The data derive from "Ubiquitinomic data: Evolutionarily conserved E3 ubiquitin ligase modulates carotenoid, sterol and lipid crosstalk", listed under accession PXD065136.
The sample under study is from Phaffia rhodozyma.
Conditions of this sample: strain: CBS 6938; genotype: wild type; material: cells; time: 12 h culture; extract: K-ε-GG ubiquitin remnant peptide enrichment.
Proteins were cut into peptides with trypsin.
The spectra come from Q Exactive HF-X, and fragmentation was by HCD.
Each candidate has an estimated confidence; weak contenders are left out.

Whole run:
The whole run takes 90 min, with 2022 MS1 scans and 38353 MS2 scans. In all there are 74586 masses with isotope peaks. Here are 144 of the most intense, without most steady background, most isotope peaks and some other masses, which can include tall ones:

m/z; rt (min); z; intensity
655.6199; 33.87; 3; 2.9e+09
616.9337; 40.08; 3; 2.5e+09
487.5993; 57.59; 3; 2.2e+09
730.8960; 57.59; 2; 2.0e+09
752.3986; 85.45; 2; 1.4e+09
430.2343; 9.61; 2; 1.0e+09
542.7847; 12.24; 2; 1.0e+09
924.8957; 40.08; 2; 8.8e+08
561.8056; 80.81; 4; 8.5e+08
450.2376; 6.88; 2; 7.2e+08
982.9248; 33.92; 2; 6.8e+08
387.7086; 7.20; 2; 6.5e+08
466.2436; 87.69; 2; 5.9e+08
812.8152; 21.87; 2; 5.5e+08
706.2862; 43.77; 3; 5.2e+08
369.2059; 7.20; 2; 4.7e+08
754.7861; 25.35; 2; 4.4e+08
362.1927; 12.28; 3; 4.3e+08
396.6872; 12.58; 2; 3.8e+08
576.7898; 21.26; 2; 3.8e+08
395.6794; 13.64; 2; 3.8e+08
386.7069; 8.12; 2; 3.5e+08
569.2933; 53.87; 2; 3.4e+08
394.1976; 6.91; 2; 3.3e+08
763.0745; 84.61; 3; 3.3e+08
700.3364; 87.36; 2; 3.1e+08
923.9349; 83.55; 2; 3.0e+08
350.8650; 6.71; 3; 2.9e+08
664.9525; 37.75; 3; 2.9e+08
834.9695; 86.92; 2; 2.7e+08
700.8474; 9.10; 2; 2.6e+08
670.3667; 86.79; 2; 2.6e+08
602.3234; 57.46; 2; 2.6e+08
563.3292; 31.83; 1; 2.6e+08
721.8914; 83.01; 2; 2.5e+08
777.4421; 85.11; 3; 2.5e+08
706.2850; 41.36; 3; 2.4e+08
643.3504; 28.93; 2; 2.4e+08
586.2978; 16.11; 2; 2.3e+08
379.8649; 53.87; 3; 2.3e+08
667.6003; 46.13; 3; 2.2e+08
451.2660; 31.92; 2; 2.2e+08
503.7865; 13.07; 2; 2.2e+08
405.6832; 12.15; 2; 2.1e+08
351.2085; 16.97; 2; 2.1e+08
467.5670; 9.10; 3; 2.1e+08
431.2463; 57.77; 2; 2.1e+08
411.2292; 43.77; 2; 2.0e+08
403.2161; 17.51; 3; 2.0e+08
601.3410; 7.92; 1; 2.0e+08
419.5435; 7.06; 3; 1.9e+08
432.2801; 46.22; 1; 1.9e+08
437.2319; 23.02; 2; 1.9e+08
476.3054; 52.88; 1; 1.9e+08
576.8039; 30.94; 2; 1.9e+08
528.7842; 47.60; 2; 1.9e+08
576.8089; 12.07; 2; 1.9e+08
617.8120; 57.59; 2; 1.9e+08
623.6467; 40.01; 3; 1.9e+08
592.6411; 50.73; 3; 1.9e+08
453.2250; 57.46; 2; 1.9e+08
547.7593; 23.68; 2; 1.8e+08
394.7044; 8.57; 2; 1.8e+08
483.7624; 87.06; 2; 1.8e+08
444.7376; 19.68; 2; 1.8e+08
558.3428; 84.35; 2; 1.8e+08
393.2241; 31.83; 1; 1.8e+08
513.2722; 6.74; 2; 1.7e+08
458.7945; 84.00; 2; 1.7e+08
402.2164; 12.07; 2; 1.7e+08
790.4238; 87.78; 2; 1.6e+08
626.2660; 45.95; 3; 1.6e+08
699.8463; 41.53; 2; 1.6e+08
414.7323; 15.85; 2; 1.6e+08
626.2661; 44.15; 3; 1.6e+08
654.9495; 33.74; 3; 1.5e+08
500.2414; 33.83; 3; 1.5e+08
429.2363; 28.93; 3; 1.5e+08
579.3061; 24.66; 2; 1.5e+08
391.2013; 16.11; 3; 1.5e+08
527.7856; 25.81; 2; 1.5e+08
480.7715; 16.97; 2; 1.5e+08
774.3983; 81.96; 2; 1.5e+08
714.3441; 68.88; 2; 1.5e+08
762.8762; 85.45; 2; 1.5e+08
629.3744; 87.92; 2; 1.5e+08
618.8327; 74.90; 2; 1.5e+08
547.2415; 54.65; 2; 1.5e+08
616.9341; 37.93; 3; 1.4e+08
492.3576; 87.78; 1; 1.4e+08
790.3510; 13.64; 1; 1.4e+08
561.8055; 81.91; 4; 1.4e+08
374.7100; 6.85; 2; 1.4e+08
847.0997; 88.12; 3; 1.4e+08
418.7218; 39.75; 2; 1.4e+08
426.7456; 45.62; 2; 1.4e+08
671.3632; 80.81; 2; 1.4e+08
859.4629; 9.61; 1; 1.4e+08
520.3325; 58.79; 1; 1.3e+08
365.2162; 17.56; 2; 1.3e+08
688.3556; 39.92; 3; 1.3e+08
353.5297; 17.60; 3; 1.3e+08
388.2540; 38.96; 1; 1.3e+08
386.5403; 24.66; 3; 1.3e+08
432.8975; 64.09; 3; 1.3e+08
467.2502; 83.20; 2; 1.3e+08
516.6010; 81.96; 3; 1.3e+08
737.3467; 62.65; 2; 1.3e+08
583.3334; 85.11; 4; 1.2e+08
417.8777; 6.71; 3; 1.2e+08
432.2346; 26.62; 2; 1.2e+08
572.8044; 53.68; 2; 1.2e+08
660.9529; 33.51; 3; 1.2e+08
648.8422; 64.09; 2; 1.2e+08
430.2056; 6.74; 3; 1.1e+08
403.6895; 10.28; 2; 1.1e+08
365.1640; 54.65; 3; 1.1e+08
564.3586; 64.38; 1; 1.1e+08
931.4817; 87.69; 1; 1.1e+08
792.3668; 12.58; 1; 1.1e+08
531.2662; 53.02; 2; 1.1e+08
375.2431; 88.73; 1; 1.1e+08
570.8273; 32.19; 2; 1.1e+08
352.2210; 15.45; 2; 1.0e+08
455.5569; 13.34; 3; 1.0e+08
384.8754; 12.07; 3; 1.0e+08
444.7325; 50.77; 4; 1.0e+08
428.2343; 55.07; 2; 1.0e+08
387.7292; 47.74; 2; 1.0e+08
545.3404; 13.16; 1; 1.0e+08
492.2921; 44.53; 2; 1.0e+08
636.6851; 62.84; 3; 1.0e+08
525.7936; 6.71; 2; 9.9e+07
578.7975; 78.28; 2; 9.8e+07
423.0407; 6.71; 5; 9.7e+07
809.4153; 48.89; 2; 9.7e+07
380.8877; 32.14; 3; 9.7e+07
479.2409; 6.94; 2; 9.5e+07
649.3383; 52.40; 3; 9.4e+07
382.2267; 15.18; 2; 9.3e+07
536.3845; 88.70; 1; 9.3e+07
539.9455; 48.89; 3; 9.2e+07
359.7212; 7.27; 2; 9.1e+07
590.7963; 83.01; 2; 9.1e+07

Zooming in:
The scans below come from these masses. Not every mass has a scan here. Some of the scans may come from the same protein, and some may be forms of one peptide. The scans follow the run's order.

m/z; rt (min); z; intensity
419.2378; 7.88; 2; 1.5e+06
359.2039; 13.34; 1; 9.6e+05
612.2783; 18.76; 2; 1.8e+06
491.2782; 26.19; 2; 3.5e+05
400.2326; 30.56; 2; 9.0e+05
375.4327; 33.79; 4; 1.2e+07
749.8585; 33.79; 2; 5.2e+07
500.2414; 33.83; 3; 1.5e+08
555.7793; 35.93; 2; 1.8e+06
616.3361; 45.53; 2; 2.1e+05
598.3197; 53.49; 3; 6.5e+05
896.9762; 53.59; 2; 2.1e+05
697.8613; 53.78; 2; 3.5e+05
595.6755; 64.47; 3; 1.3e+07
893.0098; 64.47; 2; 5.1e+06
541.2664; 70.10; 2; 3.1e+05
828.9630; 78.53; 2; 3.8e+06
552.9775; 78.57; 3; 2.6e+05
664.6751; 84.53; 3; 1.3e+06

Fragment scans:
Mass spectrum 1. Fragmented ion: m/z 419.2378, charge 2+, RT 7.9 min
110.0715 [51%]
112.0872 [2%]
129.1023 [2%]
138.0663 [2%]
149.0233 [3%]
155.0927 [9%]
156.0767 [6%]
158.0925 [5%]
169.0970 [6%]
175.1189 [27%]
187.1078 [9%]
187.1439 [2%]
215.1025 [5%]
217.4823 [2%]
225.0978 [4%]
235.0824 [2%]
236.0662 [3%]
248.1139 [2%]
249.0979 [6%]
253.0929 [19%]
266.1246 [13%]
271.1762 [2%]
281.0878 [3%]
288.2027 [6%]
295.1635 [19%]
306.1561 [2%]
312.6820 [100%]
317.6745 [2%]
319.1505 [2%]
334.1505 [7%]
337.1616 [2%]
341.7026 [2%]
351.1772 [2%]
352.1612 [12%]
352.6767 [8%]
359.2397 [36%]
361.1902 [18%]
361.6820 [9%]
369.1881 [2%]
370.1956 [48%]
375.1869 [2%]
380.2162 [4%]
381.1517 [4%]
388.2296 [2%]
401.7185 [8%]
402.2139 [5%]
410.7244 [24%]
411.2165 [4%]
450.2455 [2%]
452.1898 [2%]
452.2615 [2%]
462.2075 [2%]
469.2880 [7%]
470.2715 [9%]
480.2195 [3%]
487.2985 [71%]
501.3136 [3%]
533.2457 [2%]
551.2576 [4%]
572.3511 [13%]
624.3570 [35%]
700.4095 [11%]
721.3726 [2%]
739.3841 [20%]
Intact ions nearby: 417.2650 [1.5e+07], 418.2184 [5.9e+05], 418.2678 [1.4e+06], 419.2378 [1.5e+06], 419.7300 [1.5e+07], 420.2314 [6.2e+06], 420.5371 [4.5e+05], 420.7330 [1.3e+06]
ID: HQAIAAAR (confidence 0.99)
Source protein: Inner nuclear membrane protein MAN1 (A0A0F7SVX5, Phaffia rhodozyma)
Peak assignments:
110.0715 [51%] Imm-H
112.0872 [2%] Imm-R-NH3
129.1023 [2%] ?
138.0663 [2%] ?
149.0233 [3%] ?
155.0927 [9%] ?
156.0767 [6%] ?
158.0925 [5%] y1-NH3
169.0970 [6%] ?
175.1189 [27%] y1
187.1078 [9%] ?
187.1439 [2%] ?
215.1025 [5%] ?
217.4823 [2%] ?
225.0978 [4%] ?
235.0824 [2%] ?
236.0662 [3%] ?
248.1139 [2%] b2-H2O
249.0979 [6%] b2-NH3
253.0929 [19%] ?
266.1246 [13%] b2
271.1762 [2%] ?
281.0878 [3%] ?
288.2027 [6%] ?
295.1635 [19%] ?
306.1561 [2%] ?
312.6820 [100%] ?
317.6745 [2%] ?
319.1505 [2%] b3-H2O
334.1505 [7%] ?
337.1616 [2%] b3
341.7026 [2%] ?
351.1772 [2%] ?
352.1612 [12%] ?
352.6767 [8%] ?
359.2397 [36%] ?
361.1902 [18%] ?
361.6820 [9%] ?
369.1881 [2%] ?
370.1956 [48%] ?
375.1869 [2%] ?
380.2162 [4%] ?
381.1517 [4%] ?
388.2296 [2%] y4
401.7185 [8%] ?
402.2139 [5%] ?
410.7244 [24%] p-NH3++
411.2165 [4%] ?
450.2455 [2%] b4
452.1898 [2%] ?
452.2615 [2%] ?
462.2075 [2%] ?
469.2880 [7%] ?
470.2715 [9%] ?
480.2195 [3%] ?
487.2985 [71%] ?
501.3136 [3%] y5
533.2457 [2%] ?
551.2576 [4%] ?
572.3511 [13%] y6
624.3570 [35%] ?
700.4095 [11%] y7
721.3726 [2%] ?
739.3841 [20%] ?

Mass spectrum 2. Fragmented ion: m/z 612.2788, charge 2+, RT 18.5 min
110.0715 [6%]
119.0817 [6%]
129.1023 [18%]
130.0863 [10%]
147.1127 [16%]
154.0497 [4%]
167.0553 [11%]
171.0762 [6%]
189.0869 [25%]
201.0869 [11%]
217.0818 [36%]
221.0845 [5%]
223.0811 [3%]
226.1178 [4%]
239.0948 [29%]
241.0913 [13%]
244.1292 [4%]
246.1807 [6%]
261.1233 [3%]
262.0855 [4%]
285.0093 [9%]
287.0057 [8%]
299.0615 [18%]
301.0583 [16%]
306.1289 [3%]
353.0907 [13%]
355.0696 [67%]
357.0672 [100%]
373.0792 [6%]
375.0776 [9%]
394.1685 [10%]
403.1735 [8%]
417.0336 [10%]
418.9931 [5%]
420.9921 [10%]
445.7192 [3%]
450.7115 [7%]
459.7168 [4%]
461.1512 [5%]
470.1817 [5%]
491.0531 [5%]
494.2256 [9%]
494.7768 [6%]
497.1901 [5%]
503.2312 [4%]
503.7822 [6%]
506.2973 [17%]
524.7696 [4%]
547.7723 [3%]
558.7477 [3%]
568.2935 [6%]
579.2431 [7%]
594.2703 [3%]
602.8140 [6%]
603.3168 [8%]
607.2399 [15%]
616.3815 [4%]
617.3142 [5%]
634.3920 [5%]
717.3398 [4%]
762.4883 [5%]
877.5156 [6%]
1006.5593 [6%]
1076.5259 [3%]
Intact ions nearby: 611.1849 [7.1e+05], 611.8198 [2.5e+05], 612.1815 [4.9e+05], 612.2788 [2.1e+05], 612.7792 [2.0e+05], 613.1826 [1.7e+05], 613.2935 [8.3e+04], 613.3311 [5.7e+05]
ID: TC[+57.0215]HAHPTLSEA (confidence 0.75); anything else (confidence 0.25)
Source protein: Dihydrolipoyl dehydrogenase (A0A0F7SML6, Phaffia rhodozyma), if the peptide is right
Peak assignments:
110.0715 [6%] Imm-H
119.0817 [6%] ?
129.1023 [18%] ?
130.0863 [10%] ?
147.1127 [16%] ?
154.0497 [4%] ?
167.0553 [11%] ?
171.0762 [6%] ?
189.0869 [25%] ?
201.0869 [11%] y2-H2O
217.0818 [36%] ?
221.0845 [5%] ?
223.0811 [3%] ?
226.1178 [4%] ?
239.0948 [29%] ?
241.0913 [13%] ?
244.1292 [4%] ?
246.1807 [6%] ?
261.1233 [3%] ?
262.0855 [4%] b2
285.0093 [9%] ?
287.0057 [8%] ?
299.0615 [18%] ?
301.0583 [16%] ?
306.1289 [3%] y3
353.0907 [13%] ?
355.0696 [67%] ?
357.0672 [100%] ?
373.0792 [6%] ?
375.0776 [9%] ?
394.1685 [10%] b7-H2O++
403.1735 [8%] b7++
417.0336 [10%] ?
418.9931 [5%] ?
420.9921 [10%] ?
445.7192 [3%] ?
450.7115 [7%] b8-H2O++
459.7168 [4%] b8++
461.1512 [5%] ?
470.1817 [5%] b4
491.0531 [5%] ?
494.2256 [9%] b9-H2O++
494.7768 [6%] ?
497.1901 [5%] ?
503.2312 [4%] b9++
503.7822 [6%] ?
506.2973 [17%] ?
524.7696 [4%] ?
547.7723 [3%] ?
558.7477 [3%] b10-H2O++
568.2935 [6%] ?
579.2431 [7%] a5
594.2703 [3%] ?
602.8140 [6%] ?
603.3168 [8%] ?
607.2399 [15%] b5
616.3815 [4%] ?
617.3142 [5%] y6
634.3920 [5%] ?
717.3398 [4%] ?
762.4883 [5%] ?
877.5156 [6%] ?
1006.5593 [6%] ?
1076.5259 [3%] ?

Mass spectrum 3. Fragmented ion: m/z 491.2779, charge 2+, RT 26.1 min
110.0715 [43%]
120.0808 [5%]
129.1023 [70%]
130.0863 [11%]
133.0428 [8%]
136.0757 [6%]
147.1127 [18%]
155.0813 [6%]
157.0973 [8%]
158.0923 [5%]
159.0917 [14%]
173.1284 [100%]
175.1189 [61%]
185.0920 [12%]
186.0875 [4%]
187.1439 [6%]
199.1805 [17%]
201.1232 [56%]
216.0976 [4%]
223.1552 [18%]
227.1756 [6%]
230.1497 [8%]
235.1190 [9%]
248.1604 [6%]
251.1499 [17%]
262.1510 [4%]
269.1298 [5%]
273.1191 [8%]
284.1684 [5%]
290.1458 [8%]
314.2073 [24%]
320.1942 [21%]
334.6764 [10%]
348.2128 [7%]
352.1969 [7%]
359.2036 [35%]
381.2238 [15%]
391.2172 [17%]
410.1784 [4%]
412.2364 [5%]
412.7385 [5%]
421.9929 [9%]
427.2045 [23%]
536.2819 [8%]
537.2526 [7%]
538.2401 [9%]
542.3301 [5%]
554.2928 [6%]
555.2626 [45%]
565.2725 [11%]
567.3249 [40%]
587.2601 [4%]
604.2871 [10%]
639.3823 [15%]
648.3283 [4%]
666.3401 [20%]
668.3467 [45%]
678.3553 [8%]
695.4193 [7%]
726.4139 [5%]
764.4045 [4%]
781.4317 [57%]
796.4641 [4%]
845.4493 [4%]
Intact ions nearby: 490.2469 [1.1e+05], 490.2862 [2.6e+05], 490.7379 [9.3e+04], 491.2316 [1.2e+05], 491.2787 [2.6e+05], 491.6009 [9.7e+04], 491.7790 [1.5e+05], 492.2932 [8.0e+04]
ID: SILLQHDR (confidence 0.99)
Source protein: Inner nuclear membrane protein MAN1 (A0A0F7SVX5, Phaffia rhodozyma)
Peak assignments:
110.0715 [43%] Imm-H
120.0808 [5%] ?
129.1023 [70%] ?
130.0863 [11%] ?
133.0428 [8%] ?
136.0757 [6%] ?
147.1127 [18%] ?
155.0813 [6%] ?
157.0973 [8%] ?
158.0923 [5%] y1-NH3
159.0917 [14%] ?
173.1284 [100%] a2
175.1189 [61%] y1
185.0920 [12%] ?
186.0875 [4%] ?
187.1439 [6%] ?
199.1805 [17%] int(IL-CO)
201.1232 [56%] b2
216.0976 [4%] ?
223.1552 [18%] ?
227.1756 [6%] int(IL)
230.1497 [8%] ?
235.1190 [9%] ?
248.1604 [6%] ?
251.1499 [17%] ?
262.1510 [4%] ?
269.1298 [5%] y4-H2O++
273.1191 [8%] y2-NH3
284.1684 [5%] ?
290.1458 [8%] y2
314.2073 [24%] b3
320.1942 [21%] ?
334.6764 [10%] y5++
348.2128 [7%] ?
352.1969 [7%] ?
359.2036 [35%] ?
381.2238 [15%] ?
391.2172 [17%] y6++
410.1784 [4%] y3-NH3
412.2364 [5%] ?
412.7385 [5%] ?
421.9929 [9%] ?
427.2045 [23%] y3
536.2819 [8%] ?
537.2526 [7%] y4-H2O
538.2401 [9%] y4-NH3
542.3301 [5%] ?
554.2928 [6%] ?
555.2626 [45%] y4
565.2725 [11%] ?
567.3249 [40%] ?
587.2601 [4%] ?
604.2871 [10%] ?
639.3823 [15%] ?
648.3283 [4%] ?
666.3401 [20%] ?
668.3467 [45%] y5
678.3553 [8%] ?
695.4193 [7%] ?
726.4139 [5%] ?
764.4045 [4%] y6-NH3
781.4317 [57%] y6
796.4641 [4%] ?
845.4493 [4%] ?

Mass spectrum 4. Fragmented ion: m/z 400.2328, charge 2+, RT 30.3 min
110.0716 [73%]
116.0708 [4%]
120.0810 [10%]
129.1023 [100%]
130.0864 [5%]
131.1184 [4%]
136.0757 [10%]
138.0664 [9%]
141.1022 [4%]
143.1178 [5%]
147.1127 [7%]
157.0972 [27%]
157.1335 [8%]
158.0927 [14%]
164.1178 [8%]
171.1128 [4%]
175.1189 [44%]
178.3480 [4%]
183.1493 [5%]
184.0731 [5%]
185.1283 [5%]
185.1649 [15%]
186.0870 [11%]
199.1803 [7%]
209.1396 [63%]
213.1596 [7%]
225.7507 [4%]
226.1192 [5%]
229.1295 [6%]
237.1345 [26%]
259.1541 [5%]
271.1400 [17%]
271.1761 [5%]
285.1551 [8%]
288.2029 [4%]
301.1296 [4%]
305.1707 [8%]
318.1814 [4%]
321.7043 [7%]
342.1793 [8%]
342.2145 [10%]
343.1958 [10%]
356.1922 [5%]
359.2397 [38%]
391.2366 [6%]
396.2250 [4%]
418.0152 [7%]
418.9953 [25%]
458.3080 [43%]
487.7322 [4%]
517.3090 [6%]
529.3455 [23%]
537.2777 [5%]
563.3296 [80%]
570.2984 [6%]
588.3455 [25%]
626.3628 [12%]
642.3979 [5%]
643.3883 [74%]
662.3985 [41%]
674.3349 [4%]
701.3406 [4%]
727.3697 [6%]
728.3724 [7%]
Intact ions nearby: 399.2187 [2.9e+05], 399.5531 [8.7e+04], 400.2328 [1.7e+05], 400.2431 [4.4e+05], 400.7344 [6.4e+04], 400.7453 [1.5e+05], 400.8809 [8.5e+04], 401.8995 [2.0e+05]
ID: HVGFLAR (confidence 0.95)
Source protein: Inner nuclear membrane protein MAN1 (A0A0F7SVX5, Phaffia rhodozyma)
Peak assignments:
110.0716 [73%] Imm-H
116.0708 [4%] ?
120.0810 [10%] Imm-F
129.1023 [100%] ?
130.0864 [5%] ?
131.1184 [4%] ?
136.0757 [10%] ?
138.0664 [9%] ?
141.1022 [4%] ?
143.1178 [5%] ?
147.1127 [7%] ?
157.0972 [27%] ?
157.1335 [8%] ?
158.0927 [14%] y1-NH3
164.1178 [8%] ?
171.1128 [4%] ?
175.1189 [44%] y1
178.3480 [4%] ?
183.1493 [5%] ?
184.0731 [5%] ?
185.1283 [5%] ?
185.1649 [15%] ?
186.0870 [11%] ?
199.1803 [7%] ?
209.1396 [63%] a2
213.1596 [7%] ?
225.7507 [4%] ?
226.1192 [5%] ?
229.1295 [6%] y2-NH3
237.1345 [26%] b2
259.1541 [5%] ?
271.1400 [17%] ?
271.1761 [5%] ?
285.1551 [8%] ?
288.2029 [4%] ?
301.1296 [4%] ?
305.1707 [8%] ?
318.1814 [4%] int(GFL)
321.7043 [7%] ?
342.1793 [8%] ?
342.2145 [10%] y3-NH3
343.1958 [10%] ?
356.1922 [5%] ?
359.2397 [38%] y3
391.2366 [6%] ?
396.2250 [4%] ?
418.0152 [7%] ?
418.9953 [25%] ?
458.3080 [43%] ?
487.7322 [4%] ?
517.3090 [6%] ?
529.3455 [23%] ?
537.2777 [5%] ?
563.3296 [80%] y5
570.2984 [6%] ?
588.3455 [25%] ?
626.3628 [12%] ?
642.3979 [5%] ?
643.3883 [74%] ?
662.3985 [41%] y6
674.3349 [4%] ?
701.3406 [4%] ?
727.3697 [6%] ?
728.3724 [7%] ?

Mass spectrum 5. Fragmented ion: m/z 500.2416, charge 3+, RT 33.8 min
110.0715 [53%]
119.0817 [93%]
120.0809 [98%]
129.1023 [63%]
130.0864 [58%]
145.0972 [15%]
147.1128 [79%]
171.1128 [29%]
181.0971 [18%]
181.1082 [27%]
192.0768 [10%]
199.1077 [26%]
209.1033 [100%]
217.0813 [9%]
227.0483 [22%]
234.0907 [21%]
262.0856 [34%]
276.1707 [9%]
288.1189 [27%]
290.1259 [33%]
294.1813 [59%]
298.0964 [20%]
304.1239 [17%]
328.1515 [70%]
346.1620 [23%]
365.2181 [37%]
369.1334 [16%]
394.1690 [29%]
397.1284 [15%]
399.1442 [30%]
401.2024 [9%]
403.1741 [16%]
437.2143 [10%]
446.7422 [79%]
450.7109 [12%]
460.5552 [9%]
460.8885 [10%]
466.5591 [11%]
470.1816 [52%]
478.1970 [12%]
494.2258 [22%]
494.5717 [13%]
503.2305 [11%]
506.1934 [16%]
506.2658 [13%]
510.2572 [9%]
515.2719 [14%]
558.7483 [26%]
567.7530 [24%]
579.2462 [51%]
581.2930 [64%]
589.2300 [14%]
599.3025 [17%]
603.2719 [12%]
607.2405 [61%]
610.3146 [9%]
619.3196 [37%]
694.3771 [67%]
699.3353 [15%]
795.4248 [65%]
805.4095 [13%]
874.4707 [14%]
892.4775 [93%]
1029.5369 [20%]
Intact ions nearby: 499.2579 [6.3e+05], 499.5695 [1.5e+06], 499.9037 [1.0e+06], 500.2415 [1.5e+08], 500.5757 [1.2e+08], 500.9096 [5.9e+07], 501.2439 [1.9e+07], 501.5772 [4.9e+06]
ID: TC[+57.0215]HAHPTLSEAFK (confidence 0.99)
Source protein: Dihydrolipoyl dehydrogenase (A0A0F7SML6, Phaffia rhodozyma)
Peak assignments:
110.0715 [53%] Imm-H
119.0817 [93%] ?
120.0809 [98%] Imm-F
129.1023 [63%] y1-H2O
130.0864 [58%] y1-NH3
145.0972 [15%] ?
147.1128 [79%] y1
171.1128 [29%] int(PT-CO)
181.0971 [18%] int(PT-H2O)
181.1082 [27%] int(HA-CO)
192.0768 [10%] ?
199.1077 [26%] int(PT)
209.1033 [100%] int(HA)
217.0813 [9%] int(SE)
227.0483 [22%] ?
234.0907 [21%] a2
262.0856 [34%] b2
276.1707 [9%] y2-H2O
288.1189 [27%] int(SEA)
290.1259 [33%] ?
294.1813 [59%] y2
298.0964 [20%] int(C[+57.0215]H)
304.1239 [17%] b5++
328.1515 [70%] ?
346.1620 [23%] int(HAH)
365.2181 [37%] y3
369.1334 [16%] int(C[+57.0215]HA)
394.1690 [29%] b7-H2O++
397.1284 [15%] ?
399.1442 [30%] b3
401.2024 [9%] int(LSEA)
403.1741 [16%] b7++
437.2143 [10%] ?
446.7422 [79%] y8++
450.7109 [12%] b8-H2O++
460.5552 [9%] ?
460.8885 [10%] ?
466.5591 [11%] y12+++
470.1816 [52%] b4
478.1970 [12%] ?
494.2258 [22%] b9-H2O++
494.5717 [13%] p-NH3+++
503.2305 [11%] b9++
506.1934 [16%] int(C[+57.0215]HAH)
506.2658 [13%] y9-H2O++
510.2572 [9%] ?
515.2719 [14%] y9++
558.7483 [26%] b10-H2O++
567.7530 [24%] b10++
579.2462 [51%] a5
581.2930 [64%] y5
589.2300 [14%] b5-H2O
599.3025 [17%] int(PTLSEA)
603.2719 [12%] b11++
607.2405 [61%] b5
610.3146 [9%] y11-H2O++
619.3196 [37%] y11++
694.3771 [67%] y6
699.3353 [15%] y12++
795.4248 [65%] y7
805.4095 [13%] ?
874.4707 [14%] y8-H2O
892.4775 [93%] y8
1029.5369 [20%] y9

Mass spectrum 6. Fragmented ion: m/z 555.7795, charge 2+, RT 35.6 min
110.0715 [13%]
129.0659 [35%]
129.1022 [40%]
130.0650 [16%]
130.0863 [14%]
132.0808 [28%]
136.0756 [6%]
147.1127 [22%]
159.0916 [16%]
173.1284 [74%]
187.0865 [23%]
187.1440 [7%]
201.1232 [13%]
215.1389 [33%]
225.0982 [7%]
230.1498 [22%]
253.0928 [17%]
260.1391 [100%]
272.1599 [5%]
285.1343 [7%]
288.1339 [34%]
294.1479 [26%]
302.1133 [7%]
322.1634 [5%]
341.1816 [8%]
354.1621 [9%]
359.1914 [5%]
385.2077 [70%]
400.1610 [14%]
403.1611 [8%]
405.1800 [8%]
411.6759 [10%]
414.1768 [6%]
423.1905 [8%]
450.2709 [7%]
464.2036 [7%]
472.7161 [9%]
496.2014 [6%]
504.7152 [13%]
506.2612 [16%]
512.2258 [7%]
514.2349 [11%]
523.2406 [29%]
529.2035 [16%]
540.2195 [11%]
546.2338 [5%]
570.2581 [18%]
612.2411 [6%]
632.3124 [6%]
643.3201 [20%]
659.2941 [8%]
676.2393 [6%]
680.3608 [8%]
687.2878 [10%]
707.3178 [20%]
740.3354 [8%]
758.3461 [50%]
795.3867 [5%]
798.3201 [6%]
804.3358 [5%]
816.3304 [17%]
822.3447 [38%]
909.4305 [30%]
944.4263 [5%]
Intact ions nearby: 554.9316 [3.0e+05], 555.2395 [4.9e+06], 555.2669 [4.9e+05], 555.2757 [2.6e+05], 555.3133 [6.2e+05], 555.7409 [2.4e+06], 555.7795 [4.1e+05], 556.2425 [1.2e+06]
ID: TVNDTEGFVK picked at isotope +1 (confidence 0.90)
Source protein: Dihydrolipoyl dehydrogenase (A0A0F7SML6, Phaffia rhodozyma)
Peak assignments:
110.0715 [13%] ?
129.0659 [35%] ?
129.1022 [40%] y1-H2O
130.0650 [16%] ?
130.0863 [14%] y1-NH3
132.0808 [28%] ?
136.0756 [6%] ?
147.1127 [22%] y1
159.0916 [16%] ?
173.1284 [74%] a2
187.0865 [23%] ?
187.1440 [7%] ?
201.1232 [13%] b2
215.1389 [33%] ?
225.0982 [7%] ?
230.1498 [22%] ?
253.0928 [17%] ?
260.1391 [100%] ?
272.1599 [5%] ?
285.1343 [7%] ?
288.1339 [34%] ?
294.1479 [26%] ?
302.1133 [7%] ?
322.1634 [5%] ?
341.1816 [8%] ?
354.1621 [9%] ?
359.1914 [5%] ?
385.2077 [70%] ?
400.1610 [14%] ?
403.1611 [8%] ?
405.1800 [8%] ?
411.6759 [10%] ?
414.1768 [6%] ?
423.1905 [8%] ?
450.2709 [7%] y4
464.2036 [7%] ?
472.7161 [9%] ?
496.2014 [6%] ?
504.7152 [13%] ?
506.2612 [16%] ?
512.2258 [7%] ?
514.2349 [11%] ?
523.2406 [29%] ?
529.2035 [16%] ?
540.2195 [11%] ?
546.2338 [5%] ?
570.2581 [18%] ?
612.2411 [6%] ?
632.3124 [6%] ?
643.3201 [20%] ?
659.2941 [8%] ?
676.2393 [6%] ?
680.3608 [8%] y6
687.2878 [10%] ?
707.3178 [20%] ?
740.3354 [8%] ?
758.3461 [50%] ?
795.3867 [5%] y7
798.3201 [6%] ?
804.3358 [5%] ?
816.3304 [17%] ?
822.3447 [38%] ?
909.4305 [30%] y8
944.4263 [5%] ?

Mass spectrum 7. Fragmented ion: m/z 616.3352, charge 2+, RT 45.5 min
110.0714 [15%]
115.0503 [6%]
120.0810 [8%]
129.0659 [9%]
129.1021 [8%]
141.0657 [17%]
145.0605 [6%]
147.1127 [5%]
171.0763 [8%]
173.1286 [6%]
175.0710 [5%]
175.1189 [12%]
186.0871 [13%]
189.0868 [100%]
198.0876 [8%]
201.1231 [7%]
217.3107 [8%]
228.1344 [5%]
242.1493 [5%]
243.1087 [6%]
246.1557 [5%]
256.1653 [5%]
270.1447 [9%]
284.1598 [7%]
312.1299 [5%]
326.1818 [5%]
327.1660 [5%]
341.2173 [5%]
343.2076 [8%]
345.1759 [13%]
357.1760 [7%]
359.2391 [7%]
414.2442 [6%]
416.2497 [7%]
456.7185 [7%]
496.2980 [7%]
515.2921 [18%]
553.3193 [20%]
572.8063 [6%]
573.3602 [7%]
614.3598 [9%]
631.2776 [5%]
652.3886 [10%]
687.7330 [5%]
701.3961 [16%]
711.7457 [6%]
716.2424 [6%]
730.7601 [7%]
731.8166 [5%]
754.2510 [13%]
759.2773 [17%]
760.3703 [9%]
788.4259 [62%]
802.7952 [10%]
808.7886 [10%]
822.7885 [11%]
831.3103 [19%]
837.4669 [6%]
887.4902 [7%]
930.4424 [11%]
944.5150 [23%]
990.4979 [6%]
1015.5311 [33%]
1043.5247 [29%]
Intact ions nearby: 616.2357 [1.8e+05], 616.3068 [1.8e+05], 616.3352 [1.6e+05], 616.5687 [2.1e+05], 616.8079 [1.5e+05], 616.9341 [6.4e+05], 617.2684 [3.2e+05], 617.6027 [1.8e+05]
ID: SSLGVSSVTAPAR (confidence 0.99)
Source protein: Inner nuclear membrane protein MAN1 (A0A0F7SVX5, Phaffia rhodozyma)
Peak assignments:
110.0714 [15%] ?
115.0503 [6%] ?
120.0810 [8%] ?
129.0659 [9%] ?
129.1021 [8%] ?
141.0657 [17%] ?
145.0605 [6%] ?
147.1127 [5%] ?
171.0763 [8%] ?
173.1286 [6%] ?
175.0710 [5%] b2
175.1189 [12%] y1
186.0871 [13%] ?
189.0868 [100%] ?
198.0876 [8%] ?
201.1231 [7%] ?
217.3107 [8%] ?
228.1344 [5%] ?
242.1493 [5%] ?
243.1087 [6%] ?
246.1557 [5%] y2
256.1653 [5%] ?
270.1447 [9%] b3-H2O
284.1598 [7%] ?
312.1299 [5%] ?
326.1818 [5%] y3-NH3
327.1660 [5%] b4-H2O
341.2173 [5%] ?
343.2076 [8%] y3
345.1759 [13%] b4
357.1760 [7%] ?
359.2391 [7%] ?
414.2442 [6%] y4
416.2497 [7%] ?
456.7185 [7%] ?
496.2980 [7%] ?
515.2921 [18%] y5
553.3193 [20%] ?
572.8063 [6%] ?
573.3602 [7%] ?
614.3598 [9%] y6
631.2776 [5%] ?
652.3886 [10%] ?
687.7330 [5%] ?
701.3961 [16%] y7
711.7457 [6%] ?
716.2424 [6%] ?
730.7601 [7%] ?
731.8166 [5%] ?
754.2510 [13%] ?
759.2773 [17%] ?
760.3703 [9%] ?
788.4259 [62%] y8
802.7952 [10%] ?
808.7886 [10%] ?
822.7885 [11%] ?
831.3103 [19%] ?
837.4669 [6%] ?
887.4902 [7%] y9
930.4424 [11%] ?
944.5150 [23%] y10
990.4979 [6%] ?
1015.5311 [33%] ?
1043.5247 [29%] ?

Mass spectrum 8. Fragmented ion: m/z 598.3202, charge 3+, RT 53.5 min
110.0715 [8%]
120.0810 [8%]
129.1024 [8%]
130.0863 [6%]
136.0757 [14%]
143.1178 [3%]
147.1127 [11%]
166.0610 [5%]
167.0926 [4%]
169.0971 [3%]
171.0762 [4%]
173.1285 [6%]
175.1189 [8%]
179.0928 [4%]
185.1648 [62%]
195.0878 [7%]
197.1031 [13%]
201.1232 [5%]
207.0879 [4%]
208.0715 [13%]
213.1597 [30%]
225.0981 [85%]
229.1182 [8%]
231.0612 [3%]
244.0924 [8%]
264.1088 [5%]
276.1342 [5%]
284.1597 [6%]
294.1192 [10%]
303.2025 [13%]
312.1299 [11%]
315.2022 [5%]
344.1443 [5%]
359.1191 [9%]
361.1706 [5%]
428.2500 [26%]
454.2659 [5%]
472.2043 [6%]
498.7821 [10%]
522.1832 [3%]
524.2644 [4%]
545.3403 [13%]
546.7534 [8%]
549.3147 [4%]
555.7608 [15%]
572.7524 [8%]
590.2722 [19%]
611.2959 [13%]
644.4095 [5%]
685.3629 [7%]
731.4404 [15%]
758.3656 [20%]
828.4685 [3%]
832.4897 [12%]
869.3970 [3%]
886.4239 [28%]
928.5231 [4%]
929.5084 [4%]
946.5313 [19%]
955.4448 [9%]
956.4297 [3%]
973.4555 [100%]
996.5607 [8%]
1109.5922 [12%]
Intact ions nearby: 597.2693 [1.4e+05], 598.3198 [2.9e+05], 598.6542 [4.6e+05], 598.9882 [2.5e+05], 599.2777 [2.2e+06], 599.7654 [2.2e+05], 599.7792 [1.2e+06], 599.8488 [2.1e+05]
ID: IVIDDQYNTSVK[+114.0429]GVK (confidence 0.99)
Source protein: Dihydrolipoyl dehydrogenase (A0A0F7SML6, Phaffia rhodozyma)
Peak assignments:
110.0715 [8%] ?
120.0810 [8%] ?
129.1024 [8%] y1-H2O
130.0863 [6%] y1-NH3
136.0757 [14%] Imm-Y
143.1178 [3%] ?
147.1127 [11%] y1
166.0610 [5%] ?
167.0926 [4%] ?
169.0971 [3%] ?
171.0762 [4%] ?
173.1285 [6%] ?
175.1189 [8%] ?
179.0928 [4%] ?
185.1648 [62%] a2
195.0878 [7%] ?
197.1031 [13%] ?
201.1232 [5%] ?
207.0879 [4%] ?
208.0715 [13%] ?
213.1597 [30%] b2
225.0981 [85%] ?
229.1182 [8%] ?
231.0612 [3%] ?
244.0924 [8%] ?
264.1088 [5%] ?
276.1342 [5%] ?
284.1597 [6%] ?
294.1192 [10%] ?
303.2025 [13%] y3
312.1299 [11%] ?
315.2022 [5%] ?
344.1443 [5%] int(IDD)
359.1191 [9%] int(DDQ)
361.1706 [5%] ?
428.2500 [26%] ?
454.2659 [5%] ?
472.2043 [6%] int(IDDQ)
498.7821 [10%] ?
522.1832 [3%] int(DDQY)
524.2644 [4%] ?
545.3403 [13%] y4
546.7534 [8%] ?
549.3147 [4%] ?
555.7608 [15%] ?
572.7524 [8%] ?
590.2722 [19%] ?
611.2959 [13%] ?
644.4095 [5%] y5
685.3629 [7%] ?
731.4404 [15%] y6
758.3656 [20%] ?
828.4685 [3%] ?
832.4897 [12%] y7
869.3970 [3%] ?
886.4239 [28%] ?
928.5231 [4%] y8-H2O
929.5084 [4%] y8-NH3
946.5313 [19%] y8
955.4448 [9%] ?
956.4297 [3%] ?
973.4555 [100%] ?
996.5607 [8%] ?
1109.5922 [12%] y9
Further peaks fit a co-eluting peptide: SHSQFSAMFR (2+, m/z 599.28): 175.1189: y1 | 225.0981: b2 | 312.1299: b3 | 524.2644: y4 | 611.2959: y5 | 758.3656: y6 | 886.4239: y7 | 973.4555: y8

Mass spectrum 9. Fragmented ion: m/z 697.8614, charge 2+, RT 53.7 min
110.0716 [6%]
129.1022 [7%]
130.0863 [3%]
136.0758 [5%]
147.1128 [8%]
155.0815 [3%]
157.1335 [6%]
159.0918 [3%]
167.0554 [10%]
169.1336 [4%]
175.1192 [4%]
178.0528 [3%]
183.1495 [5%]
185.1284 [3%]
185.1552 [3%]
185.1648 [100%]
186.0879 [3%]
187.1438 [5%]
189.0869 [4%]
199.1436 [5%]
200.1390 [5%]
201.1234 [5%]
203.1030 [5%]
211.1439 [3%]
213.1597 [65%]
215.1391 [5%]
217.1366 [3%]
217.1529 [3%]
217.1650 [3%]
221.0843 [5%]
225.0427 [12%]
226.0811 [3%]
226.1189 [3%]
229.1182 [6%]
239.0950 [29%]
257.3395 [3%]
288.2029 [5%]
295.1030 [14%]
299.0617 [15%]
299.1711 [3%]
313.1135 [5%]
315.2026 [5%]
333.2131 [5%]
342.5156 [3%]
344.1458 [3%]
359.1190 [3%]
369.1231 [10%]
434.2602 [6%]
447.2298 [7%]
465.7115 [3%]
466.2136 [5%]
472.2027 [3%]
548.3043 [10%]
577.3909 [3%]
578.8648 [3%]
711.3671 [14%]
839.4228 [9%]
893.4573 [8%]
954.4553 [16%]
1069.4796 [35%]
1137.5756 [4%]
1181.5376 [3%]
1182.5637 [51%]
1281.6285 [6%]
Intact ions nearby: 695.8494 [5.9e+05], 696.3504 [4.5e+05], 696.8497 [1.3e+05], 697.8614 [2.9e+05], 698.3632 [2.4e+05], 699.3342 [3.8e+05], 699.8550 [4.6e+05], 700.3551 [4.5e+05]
Compared with scan 8, this peptide measures about 398.23 Da lighter. Shared peaks include that scan's b2 and y1. Moved by the same mass: that scan's y6 to 333.2131 (y3 here), y7 to 434.2602 (y4 here), y8 to 548.3043 (y5 here), y9 to 711.3671 (y6 here).
ID: IVIDDQYNTSVK (confidence 0.99)
Source protein: Dihydrolipoyl dehydrogenase (A0A0F7SML6, Phaffia rhodozyma)
Peak assignments:
110.0716 [6%] ?
129.1022 [7%] y1-H2O
130.0863 [3%] y1-NH3
136.0758 [5%] Imm-Y
147.1128 [8%] y1
155.0815 [3%] ?
157.1335 [6%] ?
159.0918 [3%] ?
167.0554 [10%] ?
169.1336 [4%] ?
175.1192 [4%] ?
178.0528 [3%] ?
183.1495 [5%] ?
185.1284 [3%] ?
185.1552 [3%] ?
185.1648 [100%] a2
186.0879 [3%] ?
187.1438 [5%] ?
189.0869 [4%] int(TS)
199.1436 [5%] ?
200.1390 [5%] ?
201.1234 [5%] int(ID-CO)
203.1030 [5%] ?
211.1439 [3%] ?
213.1597 [65%] b2
215.1391 [5%] ?
217.1366 [3%] ?
217.1529 [3%] ?
217.1650 [3%] ?
221.0843 [5%] ?
225.0427 [12%] ?
226.0811 [3%] ?
226.1189 [3%] ?
229.1182 [6%] int(ID)
239.0950 [29%] ?
257.3395 [3%] ?
288.2029 [5%] ?
295.1030 [14%] ?
299.0617 [15%] ?
299.1711 [3%] ?
313.1135 [5%] ?
315.2026 [5%] y3-H2O
333.2131 [5%] y3
342.5156 [3%] ?
344.1458 [3%] int(IDD)
359.1190 [3%] int(DDQ)
369.1231 [10%] ?
434.2602 [6%] y4
447.2298 [7%] ?
465.7115 [3%] ?
466.2136 [5%] ?
472.2027 [3%] int(IDDQ)
548.3043 [10%] y5
577.3909 [3%] ?
578.8648 [3%] ?
711.3671 [14%] y6
839.4228 [9%] y7
893.4573 [8%] ?
954.4553 [16%] y8
1069.4796 [35%] y9
1137.5756 [4%] ?
1181.5376 [3%] ?
1182.5637 [51%] y10
1281.6285 [6%] y11

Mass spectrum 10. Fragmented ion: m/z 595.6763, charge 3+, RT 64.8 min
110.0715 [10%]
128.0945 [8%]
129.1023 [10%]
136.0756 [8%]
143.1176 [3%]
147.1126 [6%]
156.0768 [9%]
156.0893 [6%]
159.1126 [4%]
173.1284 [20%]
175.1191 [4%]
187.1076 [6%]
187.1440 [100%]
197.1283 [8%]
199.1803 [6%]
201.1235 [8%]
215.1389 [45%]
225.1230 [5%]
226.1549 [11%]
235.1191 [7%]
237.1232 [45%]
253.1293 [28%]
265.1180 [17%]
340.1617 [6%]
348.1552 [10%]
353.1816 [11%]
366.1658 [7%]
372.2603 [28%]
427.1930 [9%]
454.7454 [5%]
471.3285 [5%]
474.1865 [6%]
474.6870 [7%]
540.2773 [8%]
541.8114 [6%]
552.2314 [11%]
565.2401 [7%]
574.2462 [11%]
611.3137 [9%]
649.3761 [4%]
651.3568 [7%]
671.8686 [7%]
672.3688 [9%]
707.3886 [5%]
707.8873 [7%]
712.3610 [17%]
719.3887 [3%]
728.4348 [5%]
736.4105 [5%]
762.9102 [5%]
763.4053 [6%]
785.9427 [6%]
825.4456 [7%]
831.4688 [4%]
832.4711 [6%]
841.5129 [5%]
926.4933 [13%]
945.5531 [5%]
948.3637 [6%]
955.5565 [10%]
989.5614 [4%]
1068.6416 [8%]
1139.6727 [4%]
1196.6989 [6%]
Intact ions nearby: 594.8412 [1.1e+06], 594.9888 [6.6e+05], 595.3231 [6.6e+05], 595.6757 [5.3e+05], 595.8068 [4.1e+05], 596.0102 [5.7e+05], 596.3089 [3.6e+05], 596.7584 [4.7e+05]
ID: TIVSSTGALNLQEVPKK (confidence 0.99)
Source protein: Dihydrolipoyl dehydrogenase (A0A0F7SML6, Phaffia rhodozyma)
Peak assignments:
110.0715 [10%] ?
128.0945 [8%] ?
129.1023 [10%] y1-H2O
136.0756 [8%] ?
143.1176 [3%] ?
147.1126 [6%] y1
156.0768 [9%] ?
156.0893 [6%] ?
159.1126 [4%] ?
173.1284 [20%] ?
175.1191 [4%] ?
187.1076 [6%] ?
187.1440 [100%] a2
197.1283 [8%] b2-H2O
199.1803 [6%] ?
201.1235 [8%] ?
215.1389 [45%] b2
225.1230 [5%] ?
226.1549 [11%] ?
235.1191 [7%] ?
237.1232 [45%] ?
253.1293 [28%] ?
265.1180 [17%] ?
340.1617 [6%] ?
348.1552 [10%] ?
353.1816 [11%] ?
366.1658 [7%] ?
372.2603 [28%] y3
427.1930 [9%] ?
454.7454 [5%] ?
471.3285 [5%] y4
474.1865 [6%] ?
474.6870 [7%] ?
540.2773 [8%] ?
541.8114 [6%] ?
552.2314 [11%] ?
565.2401 [7%] ?
574.2462 [11%] ?
611.3137 [9%] ?
649.3761 [4%] y12++
651.3568 [7%] ?
671.8686 [7%] ?
672.3688 [9%] ?
707.3886 [5%] ?
707.8873 [7%] ?
712.3610 [17%] ?
719.3887 [3%] ?
728.4348 [5%] y6
736.4105 [5%] y14++
762.9102 [5%] ?
763.4053 [6%] ?
785.9427 [6%] y15++
825.4456 [7%] ?
831.4688 [4%] ?
832.4711 [6%] ?
841.5129 [5%] y7
926.4933 [13%] b10-H2O
945.5531 [5%] ?
948.3637 [6%] ?
955.5565 [10%] y8
989.5614 [4%] ?
1068.6416 [8%] y9
1139.6727 [4%] y10
1196.6989 [6%] y11

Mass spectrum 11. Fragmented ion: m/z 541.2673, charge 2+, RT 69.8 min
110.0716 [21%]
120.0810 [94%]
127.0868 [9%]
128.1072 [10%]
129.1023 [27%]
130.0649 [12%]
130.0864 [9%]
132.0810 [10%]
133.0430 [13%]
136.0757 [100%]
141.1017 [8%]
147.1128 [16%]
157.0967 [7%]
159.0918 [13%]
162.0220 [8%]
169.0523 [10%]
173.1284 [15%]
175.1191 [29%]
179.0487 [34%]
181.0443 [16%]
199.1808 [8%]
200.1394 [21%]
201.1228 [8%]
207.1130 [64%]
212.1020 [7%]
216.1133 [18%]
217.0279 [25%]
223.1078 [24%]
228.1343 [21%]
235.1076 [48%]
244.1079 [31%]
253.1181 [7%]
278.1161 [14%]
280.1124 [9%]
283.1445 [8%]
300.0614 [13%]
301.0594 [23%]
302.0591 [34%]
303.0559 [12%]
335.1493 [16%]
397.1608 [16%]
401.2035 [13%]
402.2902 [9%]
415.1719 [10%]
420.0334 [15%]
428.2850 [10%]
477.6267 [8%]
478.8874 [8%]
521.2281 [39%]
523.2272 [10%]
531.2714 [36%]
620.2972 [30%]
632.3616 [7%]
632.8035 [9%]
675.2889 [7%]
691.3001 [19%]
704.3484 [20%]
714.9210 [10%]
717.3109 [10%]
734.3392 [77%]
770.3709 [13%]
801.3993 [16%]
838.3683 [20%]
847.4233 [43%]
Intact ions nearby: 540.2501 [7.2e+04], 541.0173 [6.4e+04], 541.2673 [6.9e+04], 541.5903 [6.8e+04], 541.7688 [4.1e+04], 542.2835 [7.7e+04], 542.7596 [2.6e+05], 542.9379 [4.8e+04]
ID: AYINVWC[+57.0215]R (confidence 0.99)
Source protein: Transport protein sec24 (A0A0F7SPQ0, Phaffia rhodozyma)
Peak assignments:
110.0716 [21%] ?
120.0810 [94%] ?
127.0868 [9%] ?
128.1072 [10%] ?
129.1023 [27%] ?
130.0649 [12%] ?
130.0864 [9%] ?
132.0810 [10%] ?
133.0430 [13%] Imm-C(cam)
136.0757 [100%] Imm-Y
141.1017 [8%] ?
147.1128 [16%] ?
157.0967 [7%] ?
159.0918 [13%] Imm-W
162.0220 [8%] ?
169.0523 [10%] ?
173.1284 [15%] ?
175.1191 [29%] y1
179.0487 [34%] ?
181.0443 [16%] ?
199.1808 [8%] ?
200.1394 [21%] ?
201.1228 [8%] ?
207.1130 [64%] a2
212.1020 [7%] ?
216.1133 [18%] ?
217.0279 [25%] ?
223.1078 [24%] ?
228.1343 [21%] ?
235.1076 [48%] b2
244.1079 [31%] ?
253.1181 [7%] ?
278.1161 [14%] ?
280.1124 [9%] ?
283.1445 [8%] ?
300.0614 [13%] ?
301.0594 [23%] ?
302.0591 [34%] ?
303.0559 [12%] ?
335.1493 [16%] y2
397.1608 [16%] ?
401.2035 [13%] ?
402.2902 [9%] ?
415.1719 [10%] ?
420.0334 [15%] ?
428.2850 [10%] ?
477.6267 [8%] ?
478.8874 [8%] ?
521.2281 [39%] y3
523.2272 [10%] ?
531.2714 [36%] ?
620.2972 [30%] y4
632.3616 [7%] ?
632.8035 [9%] ?
675.2889 [7%] ?
691.3001 [19%] ?
704.3484 [20%] ?
714.9210 [10%] ?
717.3109 [10%] y5-NH3
734.3392 [77%] y5
770.3709 [13%] ?
801.3993 [16%] ?
838.3683 [20%] ?
847.4233 [43%] y6

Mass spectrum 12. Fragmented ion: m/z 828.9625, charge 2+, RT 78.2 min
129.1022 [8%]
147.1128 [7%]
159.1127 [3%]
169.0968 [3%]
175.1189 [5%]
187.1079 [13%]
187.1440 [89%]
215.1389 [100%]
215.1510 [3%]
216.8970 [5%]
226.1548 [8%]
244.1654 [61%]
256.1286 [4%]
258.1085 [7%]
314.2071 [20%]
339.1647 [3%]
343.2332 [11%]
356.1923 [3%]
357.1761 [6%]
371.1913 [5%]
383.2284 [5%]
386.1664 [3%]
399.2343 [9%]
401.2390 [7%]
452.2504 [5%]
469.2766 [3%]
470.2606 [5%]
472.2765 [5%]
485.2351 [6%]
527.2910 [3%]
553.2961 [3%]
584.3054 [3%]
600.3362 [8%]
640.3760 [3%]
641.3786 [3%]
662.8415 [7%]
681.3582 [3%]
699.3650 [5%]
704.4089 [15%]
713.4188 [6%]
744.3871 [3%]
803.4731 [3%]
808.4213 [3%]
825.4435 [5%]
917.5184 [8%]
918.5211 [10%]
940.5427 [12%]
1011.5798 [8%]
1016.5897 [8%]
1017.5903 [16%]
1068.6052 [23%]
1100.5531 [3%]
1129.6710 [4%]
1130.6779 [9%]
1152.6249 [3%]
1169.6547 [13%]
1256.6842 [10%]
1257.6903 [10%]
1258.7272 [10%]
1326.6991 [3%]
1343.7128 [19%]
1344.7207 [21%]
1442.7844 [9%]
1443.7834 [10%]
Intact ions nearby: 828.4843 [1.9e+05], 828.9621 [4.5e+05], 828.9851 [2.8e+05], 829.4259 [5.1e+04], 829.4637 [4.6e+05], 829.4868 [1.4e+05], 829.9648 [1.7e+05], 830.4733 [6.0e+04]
Against scan 10, the neutral mass is about 128.10 Da lighter. Shared peaks include that scan's b2 and y1. Shifted by that mass: that scan's y3 to 244.1654 (y2 here), y4 to 343.2332 (y3 here), y6 to 600.3362 (y5 here), y7 to 713.4188 (y6 here), y9 to 940.5427 (y8 here).
ID: TIVSSTGALNLQEVPK (confidence 0.99)
Source protein: Dihydrolipoyl dehydrogenase (A0A0F7SML6, Phaffia rhodozyma)
Peak assignments:
129.1022 [8%] y1-H2O
147.1128 [7%] y1
159.1127 [3%] int(VS-CO)
169.0968 [3%] int(VS-H2O)
175.1189 [5%] ?
187.1079 [13%] int(VS)
187.1440 [89%] a2
215.1389 [100%] b2
215.1510 [3%] ?
216.8970 [5%] ?
226.1548 [8%] y2-H2O
244.1654 [61%] y2
256.1286 [4%] ?
258.1085 [7%] int(QE)
314.2071 [20%] b3
339.1647 [3%] int(QEV-H2O)
343.2332 [11%] y3
356.1923 [3%] int(NLQ)
357.1761 [6%] int(QEV)
371.1913 [5%] int(LQE)
383.2284 [5%] b4-H2O
386.1664 [3%] ?
399.2343 [9%] ?
401.2390 [7%] b4
452.2504 [5%] ?
469.2766 [3%] int(LNLQ)
470.2606 [5%] b5-H2O
472.2765 [5%] y4
485.2351 [6%] int(NLQE)
527.2910 [3%] ?
553.2961 [3%] ?
584.3054 [3%] ?
600.3362 [8%] y5
640.3760 [3%] ?
641.3786 [3%] ?
662.8415 [7%] ?
681.3582 [3%] ?
699.3650 [5%] b8-H2O
704.4089 [15%] ?
713.4188 [6%] y6
744.3871 [3%] ?
803.4731 [3%] ?
808.4213 [3%] ?
825.4435 [5%] ?
917.5184 [8%] ?
918.5211 [10%] ?
940.5427 [12%] y8
1011.5798 [8%] y9
1016.5897 [8%] ?
1017.5903 [16%] ?
1068.6052 [23%] y10
1100.5531 [3%] ?
1129.6710 [4%] ?
1130.6779 [9%] ?
1152.6249 [3%] y11-NH3
1169.6547 [13%] y11
1256.6842 [10%] y12
1257.6903 [10%] y12 isotope
1258.7272 [10%] ?
1326.6991 [3%] y13-NH3
1343.7128 [19%] y13
1344.7207 [21%] y13 isotope
1442.7844 [9%] y14
1443.7834 [10%] y14 isotope

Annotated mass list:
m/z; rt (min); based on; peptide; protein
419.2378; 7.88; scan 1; HQAIAAAR; Inner nuclear membrane protein MAN1 (A0A0F7SVX5)
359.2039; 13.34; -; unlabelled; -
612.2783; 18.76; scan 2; TC[+57.0215]HAHPTLSEA (uncertain); Dihydrolipoyl dehydrogenase (A0A0F7SML6), if the peptide is right
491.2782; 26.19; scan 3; SILLQHDR; Inner nuclear membrane protein MAN1 (A0A0F7SVX5)
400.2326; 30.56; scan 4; HVGFLAR; Inner nuclear membrane protein MAN1 (A0A0F7SVX5)
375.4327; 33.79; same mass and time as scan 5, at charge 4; TC[+57.0215]HAHPTLSEAFK; Dihydrolipoyl dehydrogenase (A0A0F7SML6)
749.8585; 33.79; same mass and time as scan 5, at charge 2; TC[+57.0215]HAHPTLSEAFK; Dihydrolipoyl dehydrogenase (A0A0F7SML6)
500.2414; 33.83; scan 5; TC[+57.0215]HAHPTLSEAFK; Dihydrolipoyl dehydrogenase (A0A0F7SML6)
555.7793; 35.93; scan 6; TVNDTEGFVK picked at isotope +1; Dihydrolipoyl dehydrogenase (A0A0F7SML6)
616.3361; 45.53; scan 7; SSLGVSSVTAPAR; Inner nuclear membrane protein MAN1 (A0A0F7SVX5)
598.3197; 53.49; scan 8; IVIDDQYNTSVK[+114.0429]GVK; Dihydrolipoyl dehydrogenase (A0A0F7SML6)
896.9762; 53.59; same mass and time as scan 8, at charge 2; IVIDDQYNTSVK[+114.0429]GVK; Dihydrolipoyl dehydrogenase (A0A0F7SML6)
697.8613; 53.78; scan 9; IVIDDQYNTSVK; Dihydrolipoyl dehydrogenase (A0A0F7SML6)
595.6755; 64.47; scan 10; TIVSSTGALNLQEVPKK; Dihydrolipoyl dehydrogenase (A0A0F7SML6)
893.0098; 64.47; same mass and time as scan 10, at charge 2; TIVSSTGALNLQEVPKK; Dihydrolipoyl dehydrogenase (A0A0F7SML6)
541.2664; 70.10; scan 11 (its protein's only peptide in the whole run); AYINVWC[+57.0215]R; Transport protein sec24 (A0A0F7SPQ0) (rests on one peptide)
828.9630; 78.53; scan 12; TIVSSTGALNLQEVPK; Dihydrolipoyl dehydrogenase (A0A0F7SML6)
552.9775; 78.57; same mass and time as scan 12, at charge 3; TIVSSTGALNLQEVPK; Dihydrolipoyl dehydrogenase (A0A0F7SML6)
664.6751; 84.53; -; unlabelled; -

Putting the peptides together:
- Scans 1, 3, 4 and 7: 4 peptides of Inner nuclear membrane protein MAN1 (A0A0F7SVX5, Phaffia rhodozyma). These scans cover residues 26-33, 231-243, 477-484 and 579-585 of its 814 residues.
- Scans 5, 6, 8, 9, 10 and 12: 6 peptides of Dihydrolipoyl dehydrogenase (A0A0F7SML6, Phaffia rhodozyma). These scans cover residues 734-750, 871-885, 965-974 and 1017-1029 of its 1042 residues. Scan 2 may belong here too.